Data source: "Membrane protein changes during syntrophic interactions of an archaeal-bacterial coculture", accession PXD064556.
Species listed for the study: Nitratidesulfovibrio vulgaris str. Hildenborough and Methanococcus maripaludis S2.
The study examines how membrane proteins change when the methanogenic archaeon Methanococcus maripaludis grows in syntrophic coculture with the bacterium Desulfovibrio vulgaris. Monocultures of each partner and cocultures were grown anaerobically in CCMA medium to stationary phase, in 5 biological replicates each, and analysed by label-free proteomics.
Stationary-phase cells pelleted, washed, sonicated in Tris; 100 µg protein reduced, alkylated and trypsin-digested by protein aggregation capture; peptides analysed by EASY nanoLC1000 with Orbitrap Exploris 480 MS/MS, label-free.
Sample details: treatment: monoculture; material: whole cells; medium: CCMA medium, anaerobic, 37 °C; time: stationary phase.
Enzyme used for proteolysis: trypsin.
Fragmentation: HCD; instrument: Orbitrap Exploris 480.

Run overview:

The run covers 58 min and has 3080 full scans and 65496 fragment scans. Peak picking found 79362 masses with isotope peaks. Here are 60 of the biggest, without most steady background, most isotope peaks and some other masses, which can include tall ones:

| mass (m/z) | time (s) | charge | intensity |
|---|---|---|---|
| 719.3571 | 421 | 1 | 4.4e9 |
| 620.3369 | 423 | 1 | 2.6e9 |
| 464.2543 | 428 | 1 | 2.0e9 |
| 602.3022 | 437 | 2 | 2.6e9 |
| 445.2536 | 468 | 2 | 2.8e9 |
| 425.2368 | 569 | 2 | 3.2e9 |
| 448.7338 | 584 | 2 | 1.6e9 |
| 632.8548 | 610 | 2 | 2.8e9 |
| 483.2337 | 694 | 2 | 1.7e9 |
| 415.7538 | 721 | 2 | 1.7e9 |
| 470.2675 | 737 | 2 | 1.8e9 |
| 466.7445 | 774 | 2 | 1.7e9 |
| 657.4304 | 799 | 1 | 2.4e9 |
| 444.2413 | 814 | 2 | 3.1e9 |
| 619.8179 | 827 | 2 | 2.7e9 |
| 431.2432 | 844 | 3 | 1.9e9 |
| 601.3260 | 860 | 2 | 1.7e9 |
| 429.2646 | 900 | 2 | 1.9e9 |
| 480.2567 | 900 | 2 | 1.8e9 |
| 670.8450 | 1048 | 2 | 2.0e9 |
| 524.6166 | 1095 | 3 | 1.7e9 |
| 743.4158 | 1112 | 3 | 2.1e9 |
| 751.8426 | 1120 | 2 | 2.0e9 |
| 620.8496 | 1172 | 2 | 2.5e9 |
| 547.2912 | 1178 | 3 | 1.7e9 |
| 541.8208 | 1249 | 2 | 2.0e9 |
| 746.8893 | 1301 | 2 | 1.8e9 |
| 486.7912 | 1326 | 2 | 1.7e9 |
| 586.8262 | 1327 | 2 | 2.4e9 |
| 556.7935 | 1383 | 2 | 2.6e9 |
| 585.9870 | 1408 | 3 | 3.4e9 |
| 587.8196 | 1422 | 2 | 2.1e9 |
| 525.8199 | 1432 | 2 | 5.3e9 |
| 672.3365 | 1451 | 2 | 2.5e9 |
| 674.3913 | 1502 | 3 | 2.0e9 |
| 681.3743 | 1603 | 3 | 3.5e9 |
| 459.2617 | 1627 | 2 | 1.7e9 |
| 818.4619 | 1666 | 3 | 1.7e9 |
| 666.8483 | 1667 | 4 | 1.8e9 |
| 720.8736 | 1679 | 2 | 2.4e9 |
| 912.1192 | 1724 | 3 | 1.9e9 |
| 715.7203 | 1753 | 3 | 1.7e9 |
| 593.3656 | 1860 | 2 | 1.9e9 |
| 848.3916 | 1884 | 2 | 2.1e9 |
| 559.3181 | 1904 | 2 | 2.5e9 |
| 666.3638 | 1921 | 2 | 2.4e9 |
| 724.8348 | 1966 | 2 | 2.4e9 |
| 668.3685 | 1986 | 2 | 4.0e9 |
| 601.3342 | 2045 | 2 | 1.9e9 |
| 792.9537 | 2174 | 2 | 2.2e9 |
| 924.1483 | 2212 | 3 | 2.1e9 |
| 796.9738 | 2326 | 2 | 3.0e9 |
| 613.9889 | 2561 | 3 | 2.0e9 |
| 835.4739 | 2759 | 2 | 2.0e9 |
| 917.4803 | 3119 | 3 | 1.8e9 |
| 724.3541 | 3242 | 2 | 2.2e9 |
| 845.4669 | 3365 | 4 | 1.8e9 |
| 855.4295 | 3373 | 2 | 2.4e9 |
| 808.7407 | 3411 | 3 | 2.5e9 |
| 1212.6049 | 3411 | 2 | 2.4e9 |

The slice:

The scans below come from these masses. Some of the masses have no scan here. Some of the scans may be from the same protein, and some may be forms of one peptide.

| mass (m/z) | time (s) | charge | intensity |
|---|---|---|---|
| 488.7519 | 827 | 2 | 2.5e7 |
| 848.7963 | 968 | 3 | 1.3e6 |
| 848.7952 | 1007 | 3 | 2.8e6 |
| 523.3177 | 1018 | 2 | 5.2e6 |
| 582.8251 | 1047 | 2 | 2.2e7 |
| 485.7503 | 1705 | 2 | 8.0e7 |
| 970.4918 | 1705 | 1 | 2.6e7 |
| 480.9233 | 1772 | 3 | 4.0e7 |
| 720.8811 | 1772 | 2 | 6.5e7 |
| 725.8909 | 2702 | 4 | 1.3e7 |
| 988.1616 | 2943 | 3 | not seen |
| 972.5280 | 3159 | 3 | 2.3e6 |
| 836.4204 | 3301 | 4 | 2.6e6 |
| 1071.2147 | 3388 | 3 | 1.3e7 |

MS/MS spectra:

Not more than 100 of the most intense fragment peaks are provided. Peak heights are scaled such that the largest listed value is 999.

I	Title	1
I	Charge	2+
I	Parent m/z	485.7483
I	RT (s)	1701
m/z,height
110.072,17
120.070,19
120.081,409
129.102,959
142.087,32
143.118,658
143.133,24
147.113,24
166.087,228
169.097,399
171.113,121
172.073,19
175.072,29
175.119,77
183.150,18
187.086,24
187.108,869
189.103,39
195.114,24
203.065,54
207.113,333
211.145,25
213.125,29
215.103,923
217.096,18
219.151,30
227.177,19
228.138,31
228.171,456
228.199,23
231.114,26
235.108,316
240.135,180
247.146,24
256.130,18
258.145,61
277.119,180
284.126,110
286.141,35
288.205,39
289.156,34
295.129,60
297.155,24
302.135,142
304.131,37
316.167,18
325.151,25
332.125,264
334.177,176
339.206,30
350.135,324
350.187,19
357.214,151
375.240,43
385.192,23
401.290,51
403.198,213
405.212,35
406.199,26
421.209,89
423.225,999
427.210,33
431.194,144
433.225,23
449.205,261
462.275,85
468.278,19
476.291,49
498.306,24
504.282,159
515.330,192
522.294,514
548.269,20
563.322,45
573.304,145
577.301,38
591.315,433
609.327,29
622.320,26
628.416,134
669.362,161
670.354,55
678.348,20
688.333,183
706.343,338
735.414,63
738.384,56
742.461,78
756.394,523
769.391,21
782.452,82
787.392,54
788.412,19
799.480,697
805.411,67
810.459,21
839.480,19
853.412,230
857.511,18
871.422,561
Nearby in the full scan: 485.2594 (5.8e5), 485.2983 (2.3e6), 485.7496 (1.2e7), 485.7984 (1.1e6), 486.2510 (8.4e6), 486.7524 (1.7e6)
Annotation: imm. F (120.081), y1 (166.087), internal DS-28 (175.072), a2 (187.108), internal DS (203.065), internal SF-28 (207.113), b2 (215.103), internal SF-18 (217.096), internal FV-28 (219.151), internal VK (228.171), internal SF (235.108), internal KE-18 (240.135), internal FV (247.146), internal KE (258.145), y2-18 (277.119), b3-18 (284.126), y2 (295.129), b3 (302.135), internal SFV-18 (316.167), internal DSF-18 (332.125), internal SFV (334.177), internal VKE-18 (339.206), internal DSF (350.135), internal VKE (357.214), internal FVK (375.240), y3-18 (405.212), y3-17 (406.199), a4 (421.209), y3 (423.225), y7-18^2+ (427.210), b4-18 (431.194), b4 (449.205), internal SFVK (462.275), y4-18 (504.282), y4 (522.294), b5 (548.269), y5 (669.362), y6-18 (738.384), y6 (756.394), b7 (805.411), y7-18 (853.412), y7 (871.422)
Matches: {"VDSFVKEF": 0.99}
From: Uncharacterized protein (MMP1498, Q6LX54)

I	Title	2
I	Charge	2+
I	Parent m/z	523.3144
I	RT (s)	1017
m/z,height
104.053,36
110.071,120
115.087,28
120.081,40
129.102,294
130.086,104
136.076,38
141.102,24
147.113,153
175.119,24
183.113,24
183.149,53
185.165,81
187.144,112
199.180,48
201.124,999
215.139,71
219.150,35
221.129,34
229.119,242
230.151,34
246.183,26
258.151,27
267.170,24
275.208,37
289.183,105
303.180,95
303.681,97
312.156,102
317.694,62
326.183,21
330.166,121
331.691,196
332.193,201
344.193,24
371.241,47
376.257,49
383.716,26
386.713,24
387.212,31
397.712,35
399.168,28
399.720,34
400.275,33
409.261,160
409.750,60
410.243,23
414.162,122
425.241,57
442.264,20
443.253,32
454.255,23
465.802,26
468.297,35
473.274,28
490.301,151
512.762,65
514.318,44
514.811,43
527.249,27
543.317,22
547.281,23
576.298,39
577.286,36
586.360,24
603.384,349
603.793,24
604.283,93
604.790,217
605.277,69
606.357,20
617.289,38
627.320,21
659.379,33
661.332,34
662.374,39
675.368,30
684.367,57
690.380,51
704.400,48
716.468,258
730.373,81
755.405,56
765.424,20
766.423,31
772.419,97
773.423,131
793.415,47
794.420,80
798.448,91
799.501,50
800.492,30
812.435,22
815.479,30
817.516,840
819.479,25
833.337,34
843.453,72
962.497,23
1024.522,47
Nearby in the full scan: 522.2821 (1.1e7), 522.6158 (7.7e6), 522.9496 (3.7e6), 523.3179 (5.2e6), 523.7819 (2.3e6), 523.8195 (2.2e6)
Annotation: none made
Matches: unassigned
Several fragments fit a peptide of similar m/z: TRLPHGMPSNDLVK, 3+, precursor 522.28. Ions: y1 (147.113), y2 (246.183), b3 (371.241), b6 (662.374), y6 (675.368), y7 (772.419), b7 (793.415)

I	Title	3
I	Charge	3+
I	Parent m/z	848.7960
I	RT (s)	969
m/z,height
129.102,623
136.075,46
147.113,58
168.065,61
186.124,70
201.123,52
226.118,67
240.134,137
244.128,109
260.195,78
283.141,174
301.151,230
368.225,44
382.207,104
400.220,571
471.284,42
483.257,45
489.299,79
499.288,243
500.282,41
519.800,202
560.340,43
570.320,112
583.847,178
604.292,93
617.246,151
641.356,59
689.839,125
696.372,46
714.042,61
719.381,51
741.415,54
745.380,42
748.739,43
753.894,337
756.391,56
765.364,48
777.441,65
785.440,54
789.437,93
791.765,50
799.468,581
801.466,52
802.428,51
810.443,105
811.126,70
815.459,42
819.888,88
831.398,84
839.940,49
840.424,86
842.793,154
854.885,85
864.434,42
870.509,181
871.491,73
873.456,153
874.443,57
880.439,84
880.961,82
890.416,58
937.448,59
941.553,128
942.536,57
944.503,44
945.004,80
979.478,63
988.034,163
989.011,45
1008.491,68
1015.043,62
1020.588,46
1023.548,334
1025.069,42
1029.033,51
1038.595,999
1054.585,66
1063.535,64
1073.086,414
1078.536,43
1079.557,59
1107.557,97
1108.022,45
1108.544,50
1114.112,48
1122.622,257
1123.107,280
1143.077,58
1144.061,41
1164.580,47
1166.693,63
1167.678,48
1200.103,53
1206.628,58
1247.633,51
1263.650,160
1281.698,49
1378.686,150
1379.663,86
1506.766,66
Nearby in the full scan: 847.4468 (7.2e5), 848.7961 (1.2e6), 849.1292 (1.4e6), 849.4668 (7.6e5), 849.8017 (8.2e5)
Annotation: y1-18 (129.102), imm. Y (136.075), y1 (147.113), y2-18 (244.128), b11^2+ (641.356), y11^2+ (696.372), y6-17 (741.415), y12-17^2+ (745.380), y12^2+ (753.894), y13^2+ (810.443), prec-18^3+ (842.793), y16^2+ (988.034), b9-18 (1020.588), b9 (1038.595), y10 (1263.650), b11 (1281.698), b12-17 (1378.686), y12 (1506.766)
Matches: {"NLNDLIEIIDKNLDYAVK(+42.01)RDK": 0.40, "NLNDLIEIIDK(+42.01)NLDYAVKRDK": 0.05}
The fragments leave the site open.
From: protein adenylyltransferase (HNP86_001294, A0A7J9NVZ3), if the peptide is right

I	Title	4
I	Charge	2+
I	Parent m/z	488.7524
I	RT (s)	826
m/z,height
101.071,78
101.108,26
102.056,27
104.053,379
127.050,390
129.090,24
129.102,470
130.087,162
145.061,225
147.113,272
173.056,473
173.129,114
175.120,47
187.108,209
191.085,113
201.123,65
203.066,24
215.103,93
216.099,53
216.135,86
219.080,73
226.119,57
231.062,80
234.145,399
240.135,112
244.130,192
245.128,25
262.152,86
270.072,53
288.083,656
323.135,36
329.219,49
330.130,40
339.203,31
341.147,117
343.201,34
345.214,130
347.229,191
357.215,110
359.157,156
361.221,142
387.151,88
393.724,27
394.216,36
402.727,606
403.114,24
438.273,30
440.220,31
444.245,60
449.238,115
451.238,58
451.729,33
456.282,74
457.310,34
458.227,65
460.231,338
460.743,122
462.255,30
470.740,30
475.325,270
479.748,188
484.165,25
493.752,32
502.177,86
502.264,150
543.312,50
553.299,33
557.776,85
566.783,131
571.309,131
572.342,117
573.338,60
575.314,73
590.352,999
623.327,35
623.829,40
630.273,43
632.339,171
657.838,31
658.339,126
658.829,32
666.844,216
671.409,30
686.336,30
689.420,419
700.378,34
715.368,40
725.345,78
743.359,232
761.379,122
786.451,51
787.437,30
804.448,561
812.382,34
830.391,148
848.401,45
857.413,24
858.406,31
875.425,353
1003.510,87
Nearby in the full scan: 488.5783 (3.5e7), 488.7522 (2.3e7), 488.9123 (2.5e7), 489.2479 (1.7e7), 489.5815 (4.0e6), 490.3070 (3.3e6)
Annotation: imm. K (101.108), imm. E (102.056), y1-18 (129.102), y1-17 (130.087), y1 (147.113), y2-18 (216.135), y2 (234.145), b3-18 (240.135), y3-18 (329.219), y3 (347.229), y8-18^2+ (451.238), y8-17^2+ (451.729), prec-18^2+ (479.748), b6 (630.273), a7 (715.368), b7-18 (725.345), b7 (743.359), b8-18 (812.382), b8 (830.391)
Matches: {"GLSNEEISK": 0.50, "GSLNEEISK": 0.05}
These differ by one swap of neighbours.
From: protein adenylyltransferase (HNP86_001294, A0A7J9NVZ3), if the peptide is right

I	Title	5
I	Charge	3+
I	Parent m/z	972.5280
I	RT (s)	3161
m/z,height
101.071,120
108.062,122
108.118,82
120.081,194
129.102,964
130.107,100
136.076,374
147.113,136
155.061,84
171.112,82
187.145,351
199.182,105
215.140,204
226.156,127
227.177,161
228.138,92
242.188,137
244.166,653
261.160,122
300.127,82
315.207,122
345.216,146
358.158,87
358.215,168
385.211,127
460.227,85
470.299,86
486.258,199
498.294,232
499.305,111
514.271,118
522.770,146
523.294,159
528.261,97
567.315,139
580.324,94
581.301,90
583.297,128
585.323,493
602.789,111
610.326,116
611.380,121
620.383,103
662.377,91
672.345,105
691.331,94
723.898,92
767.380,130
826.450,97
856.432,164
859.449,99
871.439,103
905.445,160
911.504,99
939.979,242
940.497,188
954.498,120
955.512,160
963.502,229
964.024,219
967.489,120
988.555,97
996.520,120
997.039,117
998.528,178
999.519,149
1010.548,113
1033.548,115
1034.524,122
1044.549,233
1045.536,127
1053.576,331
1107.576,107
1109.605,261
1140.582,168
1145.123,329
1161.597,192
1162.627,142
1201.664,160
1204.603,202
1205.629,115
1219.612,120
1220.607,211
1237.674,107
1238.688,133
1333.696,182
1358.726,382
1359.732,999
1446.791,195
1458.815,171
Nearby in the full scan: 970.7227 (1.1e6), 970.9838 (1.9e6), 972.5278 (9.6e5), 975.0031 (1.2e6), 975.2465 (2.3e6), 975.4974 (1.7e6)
Annotation: imm. Q (101.071), imm. F (120.081), y1-18 (129.102), y1-18 M+1 (130.107), y1 (147.113), a2 (187.145), b2 (215.140), y2-18 (226.156), y2 (244.166), y3 (345.216), b5 (514.271), b6-17 (610.326), y5 (620.383), y17^2+ (939.979), y18^2+ (996.520), y19-17^2+ (1044.549), y20^2+ (1109.605), y21^2+ (1145.123), y22^2+ (1201.664), y12-18 (1333.696)
Matches: {"TLGNQIAILINGELNDFGNQGIFKTPK": 0.90}
From: Molybdate/tungstate import ATP-binding protein WtpC (MMP1518, Q6LX35)

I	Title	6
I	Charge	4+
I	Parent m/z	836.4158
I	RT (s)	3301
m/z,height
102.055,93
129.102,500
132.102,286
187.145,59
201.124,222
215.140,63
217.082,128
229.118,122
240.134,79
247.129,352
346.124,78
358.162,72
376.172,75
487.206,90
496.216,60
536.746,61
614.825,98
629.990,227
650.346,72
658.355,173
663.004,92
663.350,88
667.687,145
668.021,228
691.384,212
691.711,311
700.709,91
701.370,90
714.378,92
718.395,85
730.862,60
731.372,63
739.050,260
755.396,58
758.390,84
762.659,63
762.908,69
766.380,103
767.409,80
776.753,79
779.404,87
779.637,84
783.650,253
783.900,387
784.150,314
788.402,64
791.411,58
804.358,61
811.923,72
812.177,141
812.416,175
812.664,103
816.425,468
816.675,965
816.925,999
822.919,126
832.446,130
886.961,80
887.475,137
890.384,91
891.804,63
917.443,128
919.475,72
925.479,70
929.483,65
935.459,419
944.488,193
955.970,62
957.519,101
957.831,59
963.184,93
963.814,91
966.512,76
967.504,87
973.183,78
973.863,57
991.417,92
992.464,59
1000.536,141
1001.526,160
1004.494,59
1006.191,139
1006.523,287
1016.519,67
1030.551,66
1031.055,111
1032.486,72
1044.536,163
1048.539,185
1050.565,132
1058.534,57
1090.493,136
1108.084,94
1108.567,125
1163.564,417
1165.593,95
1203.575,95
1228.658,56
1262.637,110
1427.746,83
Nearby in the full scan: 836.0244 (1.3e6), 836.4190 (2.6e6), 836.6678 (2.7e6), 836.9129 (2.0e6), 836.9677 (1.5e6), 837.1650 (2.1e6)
Annotation: none made
Matches: no reliable match

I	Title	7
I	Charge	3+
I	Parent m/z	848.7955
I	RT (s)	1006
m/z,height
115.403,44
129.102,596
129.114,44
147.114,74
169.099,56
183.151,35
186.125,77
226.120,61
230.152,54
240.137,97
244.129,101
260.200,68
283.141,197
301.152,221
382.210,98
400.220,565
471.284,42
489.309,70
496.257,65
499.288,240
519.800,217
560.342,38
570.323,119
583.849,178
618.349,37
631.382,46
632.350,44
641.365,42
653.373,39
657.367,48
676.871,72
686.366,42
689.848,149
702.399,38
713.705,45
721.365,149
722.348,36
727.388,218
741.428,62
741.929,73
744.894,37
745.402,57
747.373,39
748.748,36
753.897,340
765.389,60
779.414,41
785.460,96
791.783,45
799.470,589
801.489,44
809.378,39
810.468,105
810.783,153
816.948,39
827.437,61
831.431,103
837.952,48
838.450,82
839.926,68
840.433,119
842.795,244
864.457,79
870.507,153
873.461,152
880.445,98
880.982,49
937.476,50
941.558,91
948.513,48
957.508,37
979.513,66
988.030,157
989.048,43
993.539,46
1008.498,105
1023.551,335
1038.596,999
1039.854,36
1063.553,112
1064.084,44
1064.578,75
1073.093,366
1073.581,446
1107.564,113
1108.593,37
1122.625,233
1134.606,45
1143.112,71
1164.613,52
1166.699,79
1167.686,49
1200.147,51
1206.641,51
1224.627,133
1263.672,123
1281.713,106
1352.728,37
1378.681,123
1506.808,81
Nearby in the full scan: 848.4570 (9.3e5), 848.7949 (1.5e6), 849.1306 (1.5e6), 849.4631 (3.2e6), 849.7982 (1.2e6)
Annotation: none made
Matches: none found

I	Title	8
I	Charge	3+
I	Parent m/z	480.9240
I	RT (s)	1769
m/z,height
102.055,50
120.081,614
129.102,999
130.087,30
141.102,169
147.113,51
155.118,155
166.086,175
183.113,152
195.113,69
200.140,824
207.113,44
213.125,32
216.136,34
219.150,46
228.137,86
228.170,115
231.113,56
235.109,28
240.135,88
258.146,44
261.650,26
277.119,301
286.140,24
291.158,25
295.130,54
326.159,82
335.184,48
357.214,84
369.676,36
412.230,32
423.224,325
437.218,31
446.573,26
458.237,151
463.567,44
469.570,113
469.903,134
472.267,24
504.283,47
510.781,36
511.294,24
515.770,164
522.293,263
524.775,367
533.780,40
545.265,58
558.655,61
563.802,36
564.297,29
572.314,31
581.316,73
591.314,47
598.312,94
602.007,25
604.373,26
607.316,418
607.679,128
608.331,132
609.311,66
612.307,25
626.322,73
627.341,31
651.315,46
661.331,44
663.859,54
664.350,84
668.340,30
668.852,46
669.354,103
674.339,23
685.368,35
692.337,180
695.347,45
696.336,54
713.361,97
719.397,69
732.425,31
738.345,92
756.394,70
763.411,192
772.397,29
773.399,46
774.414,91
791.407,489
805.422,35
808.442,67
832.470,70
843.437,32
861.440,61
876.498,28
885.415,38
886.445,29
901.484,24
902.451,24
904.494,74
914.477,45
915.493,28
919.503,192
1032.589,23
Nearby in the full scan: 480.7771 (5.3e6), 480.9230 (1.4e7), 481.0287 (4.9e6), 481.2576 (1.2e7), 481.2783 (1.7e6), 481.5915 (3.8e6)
Compared with scan 1, the neutral mass is about 470.27 Da heavier. Shared peaks include scan 1's y1, y2, y3, y4, y5 and y6. Shifted by that mass: scan 1's b2 to 685.368 (b6 here), b3 to 772.397 (b7 here).
Annotation: imm. E (102.055), imm. F (120.081), y1 (166.086), a2 (200.140), b2 (228.137), y4^2+ (261.650), y2-18 (277.119), y2 (295.130), y5^2+ (335.184), internal VKE (357.214), y3 (423.224), internal SRVD (458.237), y4-18 (504.283), y4 (522.293), y9^2+ (563.802), y10-18^2+ (598.312), y10^2+ (607.316), y11^2+ (663.859), b6-17 (668.340), y5 (669.354), b6 (685.368), y6 (756.394), b7 (772.397)
Matches: {"NISRVDSFVKEF": 0.99}
From: Uncharacterized protein (MMP1498, Q6LX54)

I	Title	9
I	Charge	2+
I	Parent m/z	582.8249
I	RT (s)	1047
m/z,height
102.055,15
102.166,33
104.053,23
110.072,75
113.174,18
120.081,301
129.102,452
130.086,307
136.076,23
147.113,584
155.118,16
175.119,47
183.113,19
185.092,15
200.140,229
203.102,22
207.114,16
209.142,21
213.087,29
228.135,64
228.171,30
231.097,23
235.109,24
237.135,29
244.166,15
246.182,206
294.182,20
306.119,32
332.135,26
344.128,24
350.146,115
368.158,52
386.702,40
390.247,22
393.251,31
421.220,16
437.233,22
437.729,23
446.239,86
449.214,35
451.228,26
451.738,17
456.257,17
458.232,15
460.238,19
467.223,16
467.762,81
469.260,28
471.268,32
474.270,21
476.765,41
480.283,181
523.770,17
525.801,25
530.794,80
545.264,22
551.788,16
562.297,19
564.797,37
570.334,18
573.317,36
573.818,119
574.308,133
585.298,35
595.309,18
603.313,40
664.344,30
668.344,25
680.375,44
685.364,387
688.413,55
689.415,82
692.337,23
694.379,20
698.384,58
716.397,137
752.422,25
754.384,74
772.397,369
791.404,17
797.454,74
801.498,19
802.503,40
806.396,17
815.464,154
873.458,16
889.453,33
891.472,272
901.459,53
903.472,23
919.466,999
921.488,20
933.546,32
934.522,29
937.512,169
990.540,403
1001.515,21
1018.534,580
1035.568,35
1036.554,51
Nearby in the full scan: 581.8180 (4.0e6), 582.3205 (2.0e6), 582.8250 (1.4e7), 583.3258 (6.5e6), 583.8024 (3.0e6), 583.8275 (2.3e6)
Compared with scan 8, this peptide measures about 276.11 Da lighter. The peaks in common include scan 8's b2, b6 and b7. Moved by the same mass, divided by the ion's charge: scan 8's y3 to 147.113 (y1 here), y4 to 246.182 (y2 here), y6 to 480.283 (y4 here), y10^2+ to 469.260 (y8^2+ here), y11^2+ to 525.801 (y9^2+ here).
Annotation: imm. F (120.081), y1-18 (129.102), y1-17 (130.086), y1 (147.113), a2 (200.140), internal SF-28 (207.114), b2 (228.135), y2-18 (228.171), internal SF (235.109), y2 (246.182), b7^2+ (386.702), y3 (393.251), b8-18^2+ (451.228), b8^2+ (460.238), y8^2+ (469.260), b4 (471.268), y4 (480.283), y9^2+ (525.801), b5 (570.334), prec-18^2+ (573.818), prec-17^2+ (574.308), y5 (595.309), b6-17 (668.344), b6 (685.364), y6 (694.379), b7-18 (754.384), b7 (772.397), a8 (891.472), b8-18 (901.459), b8 (919.466), y8 (937.512), a9 (990.540), b9-17 (1001.515), b9 (1018.534)
Matches: {"NISRVDSFVK": 0.99}
From: Uncharacterized protein (MMP1498, Q6LX54)

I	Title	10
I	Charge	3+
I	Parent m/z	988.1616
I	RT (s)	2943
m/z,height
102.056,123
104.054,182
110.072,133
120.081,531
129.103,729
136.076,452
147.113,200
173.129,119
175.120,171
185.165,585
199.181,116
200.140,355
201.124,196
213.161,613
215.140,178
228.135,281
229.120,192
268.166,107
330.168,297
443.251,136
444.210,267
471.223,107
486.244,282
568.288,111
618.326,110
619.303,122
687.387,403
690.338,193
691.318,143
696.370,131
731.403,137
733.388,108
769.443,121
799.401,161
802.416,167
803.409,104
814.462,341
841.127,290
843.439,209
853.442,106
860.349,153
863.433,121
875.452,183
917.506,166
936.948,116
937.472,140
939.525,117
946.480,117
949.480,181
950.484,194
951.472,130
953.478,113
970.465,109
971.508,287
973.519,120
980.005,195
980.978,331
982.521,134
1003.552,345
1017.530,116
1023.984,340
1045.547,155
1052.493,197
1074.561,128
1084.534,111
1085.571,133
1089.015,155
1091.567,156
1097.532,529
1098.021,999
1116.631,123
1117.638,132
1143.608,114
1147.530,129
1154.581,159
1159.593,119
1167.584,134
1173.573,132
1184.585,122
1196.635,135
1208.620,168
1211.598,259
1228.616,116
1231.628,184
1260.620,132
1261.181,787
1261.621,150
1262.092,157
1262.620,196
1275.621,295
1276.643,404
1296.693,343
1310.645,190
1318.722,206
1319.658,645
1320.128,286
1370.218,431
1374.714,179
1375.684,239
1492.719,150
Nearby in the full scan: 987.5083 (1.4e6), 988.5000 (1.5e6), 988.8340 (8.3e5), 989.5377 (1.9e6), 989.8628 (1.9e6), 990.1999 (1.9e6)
Annotation: imm. E (102.056), imm. F (120.081), imm. Y (136.076), y1 (175.120), a2 (185.165), b2 (213.161), internal LDT (330.168), internal LLDT (443.251), internal LDTN (444.210), y5 (618.326), y6 (731.403), b7 (769.443), y15^2+ (863.433), y16^2+ (936.948), b9 (1003.552), y18^2+ (1023.984), y19-17^2+ (1089.015), y19^2+ (1097.532), y10 (1116.631), y10 M+1 (1117.638), y22^2+ (1261.621), y12 (1318.722), y24^2+ (1375.684)
Matches: {"VLLDTNIFSSFEDYSDISGKLNELSR": 0.90}
From: N-acetyltransferase domain-containing protein (J2745_000483, A0A8T4H6U6)

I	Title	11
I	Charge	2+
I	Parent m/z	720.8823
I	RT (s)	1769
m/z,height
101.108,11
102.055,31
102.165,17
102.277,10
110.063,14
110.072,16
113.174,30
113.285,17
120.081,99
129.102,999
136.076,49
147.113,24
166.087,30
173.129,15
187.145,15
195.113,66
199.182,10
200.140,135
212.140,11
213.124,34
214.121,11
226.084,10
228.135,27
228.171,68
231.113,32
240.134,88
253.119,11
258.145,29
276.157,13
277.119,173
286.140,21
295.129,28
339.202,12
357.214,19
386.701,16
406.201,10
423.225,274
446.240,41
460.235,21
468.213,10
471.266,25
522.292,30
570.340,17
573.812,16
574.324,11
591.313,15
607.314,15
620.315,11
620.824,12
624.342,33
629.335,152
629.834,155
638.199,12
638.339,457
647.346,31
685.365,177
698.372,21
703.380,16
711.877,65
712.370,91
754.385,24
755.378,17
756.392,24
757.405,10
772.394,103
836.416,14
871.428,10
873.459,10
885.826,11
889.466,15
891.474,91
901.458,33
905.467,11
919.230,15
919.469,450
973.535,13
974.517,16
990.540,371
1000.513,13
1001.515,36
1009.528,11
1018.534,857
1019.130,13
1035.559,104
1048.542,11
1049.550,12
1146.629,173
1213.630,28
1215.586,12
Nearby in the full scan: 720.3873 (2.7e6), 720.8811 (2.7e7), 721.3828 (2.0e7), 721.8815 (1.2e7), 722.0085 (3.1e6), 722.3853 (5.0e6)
Same neutral mass as scan 8, in a different charge state and at about the same time. The peaks in common include scan 8's b6, b7, y1, y2, y3, y4, y6 and y10^2+.
Annotation: imm. K (101.108), imm. E (102.055), imm. F (120.081), y1 (166.087), a2 (200.140), b2 (228.135), internal VK (228.171), internal KE-18 (240.134), internal KE (258.145), y2-18 (277.119), y2 (295.129), internal VKE-18 (339.202), internal VKE (357.214), b7^2+ (386.701), y3-17 (406.201), y3 (423.225), b8^2+ (460.235), b4 (471.266), y4 (522.292), b5 (570.340), b10^2+ (573.812), y10^2+ (607.314), b11-18^2+ (629.335), b11-17^2+ (629.834), b11^2+ (638.339), b6 (685.365), prec-18^2+ (711.877), prec-17^2+ (712.370), b7-18 (754.385), b7-17 (755.378), y6 (756.392), b7 (772.394), y7 (871.428), a8 (891.474), b8-18 (901.458), b8 (919.469), a9 (990.540), b9-18 (1000.513), b9-17 (1001.515), b9 (1018.534), b10 (1146.629), y10 (1213.630)
Matches: {"NISRVDSFVKEF": 0.99}
From: Uncharacterized protein (MMP1498, Q6LX54)

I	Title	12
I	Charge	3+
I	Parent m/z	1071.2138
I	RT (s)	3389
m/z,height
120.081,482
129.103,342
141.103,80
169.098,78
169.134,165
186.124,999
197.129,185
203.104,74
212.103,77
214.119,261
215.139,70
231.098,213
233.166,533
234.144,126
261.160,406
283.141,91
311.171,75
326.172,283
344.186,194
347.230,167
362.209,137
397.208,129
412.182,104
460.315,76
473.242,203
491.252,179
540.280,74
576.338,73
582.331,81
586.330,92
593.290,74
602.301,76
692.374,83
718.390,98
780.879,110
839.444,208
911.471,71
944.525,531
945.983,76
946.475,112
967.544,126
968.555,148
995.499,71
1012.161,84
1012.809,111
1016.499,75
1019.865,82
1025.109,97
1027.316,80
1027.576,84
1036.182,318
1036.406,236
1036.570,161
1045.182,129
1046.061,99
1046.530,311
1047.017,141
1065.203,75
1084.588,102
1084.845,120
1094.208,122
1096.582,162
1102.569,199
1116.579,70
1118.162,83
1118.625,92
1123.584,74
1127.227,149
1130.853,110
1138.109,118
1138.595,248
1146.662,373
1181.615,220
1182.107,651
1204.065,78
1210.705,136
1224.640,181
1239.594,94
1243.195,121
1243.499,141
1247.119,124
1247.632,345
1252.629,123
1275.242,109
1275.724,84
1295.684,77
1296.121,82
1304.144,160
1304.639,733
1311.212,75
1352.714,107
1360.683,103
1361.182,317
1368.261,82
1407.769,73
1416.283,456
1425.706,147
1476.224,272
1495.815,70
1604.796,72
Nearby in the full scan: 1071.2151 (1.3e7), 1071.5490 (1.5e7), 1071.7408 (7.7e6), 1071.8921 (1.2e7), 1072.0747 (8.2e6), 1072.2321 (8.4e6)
Annotation: imm. F (120.081), y1-18 (129.103), a2 (233.166), y2 (234.144), b2 (261.160), y3 (347.230), b3 (362.209), y4 (460.315), b4-18 (473.242), b4 (491.252), b5-18 (586.330), y6 (718.390), y16^2+ (945.983), y17^2+ (995.499), prec-18^3+ (1065.203), y19^2+ (1102.569), y9 (1123.584), y20^2+ (1138.109), y21^2+ (1181.615), y22^2+ (1247.119), y10 (1252.629), y23-17^2+ (1296.121), y23^2+ (1304.639), y24^2+ (1361.182), y25^2+ (1425.706), y26^2+ (1476.224)
Matches: {"FLTELN(+0.98)MSAITVSSIDHVEYELEEILSK": 0.80, "FLTELNMSAITVSSIDHVEYELEEILSK with an M+1 precursor": 0.10}
The extra dalton could be deamidation or an isotope peak.
From: Uncharacterized protein (MMP1498, Q6LX54)

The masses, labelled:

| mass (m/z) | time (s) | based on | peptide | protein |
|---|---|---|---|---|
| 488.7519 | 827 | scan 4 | GLSNEEISK (uncertain) | protein adenylyltransferase (A0A7J9NVZ3), if the peptide is right |
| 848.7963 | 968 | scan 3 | NLNDLIEIIDKNLDYAVK(+42.01)RDK (only a guess) | protein adenylyltransferase (A0A7J9NVZ3), if the peptide is right |
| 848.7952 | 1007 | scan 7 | no label | - |
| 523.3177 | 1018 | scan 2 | no label | - |
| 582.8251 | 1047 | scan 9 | NISRVDSFVK | Uncharacterized protein (Q6LX54) |
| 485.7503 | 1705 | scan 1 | VDSFVKEF | Uncharacterized protein (Q6LX54) |
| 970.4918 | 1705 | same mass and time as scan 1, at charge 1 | VDSFVKEF | Uncharacterized protein (Q6LX54) |
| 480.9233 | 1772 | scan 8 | NISRVDSFVKEF | Uncharacterized protein (Q6LX54) |
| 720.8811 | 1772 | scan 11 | NISRVDSFVKEF | Uncharacterized protein (Q6LX54) |
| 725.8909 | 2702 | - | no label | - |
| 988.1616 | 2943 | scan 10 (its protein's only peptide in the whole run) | VLLDTNIFSSFEDYSDISGKLNELSR | N-acetyltransferase domain-containing protein (A0A8T4H6U6) (rests on one peptide) |
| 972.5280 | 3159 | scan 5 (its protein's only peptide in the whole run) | TLGNQIAILINGELNDFGNQGIFKTPK | Molybdate/tungstate import ATP-binding protein WtpC (Q6LX35) (rests on one peptide) |
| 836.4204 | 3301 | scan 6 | no label | - |
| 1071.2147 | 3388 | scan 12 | FLTELN(+0.98)MSAITVSSIDHVEYELEEILSK (uncertain) | Uncharacterized protein (Q6LX54) |

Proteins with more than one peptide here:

- Scans 1, 8, 9, 11 and 12: 4 peptides of Uncharacterized protein (MMP1498, Q6LX54). These scans cover residues 221-260 of its 260 residues.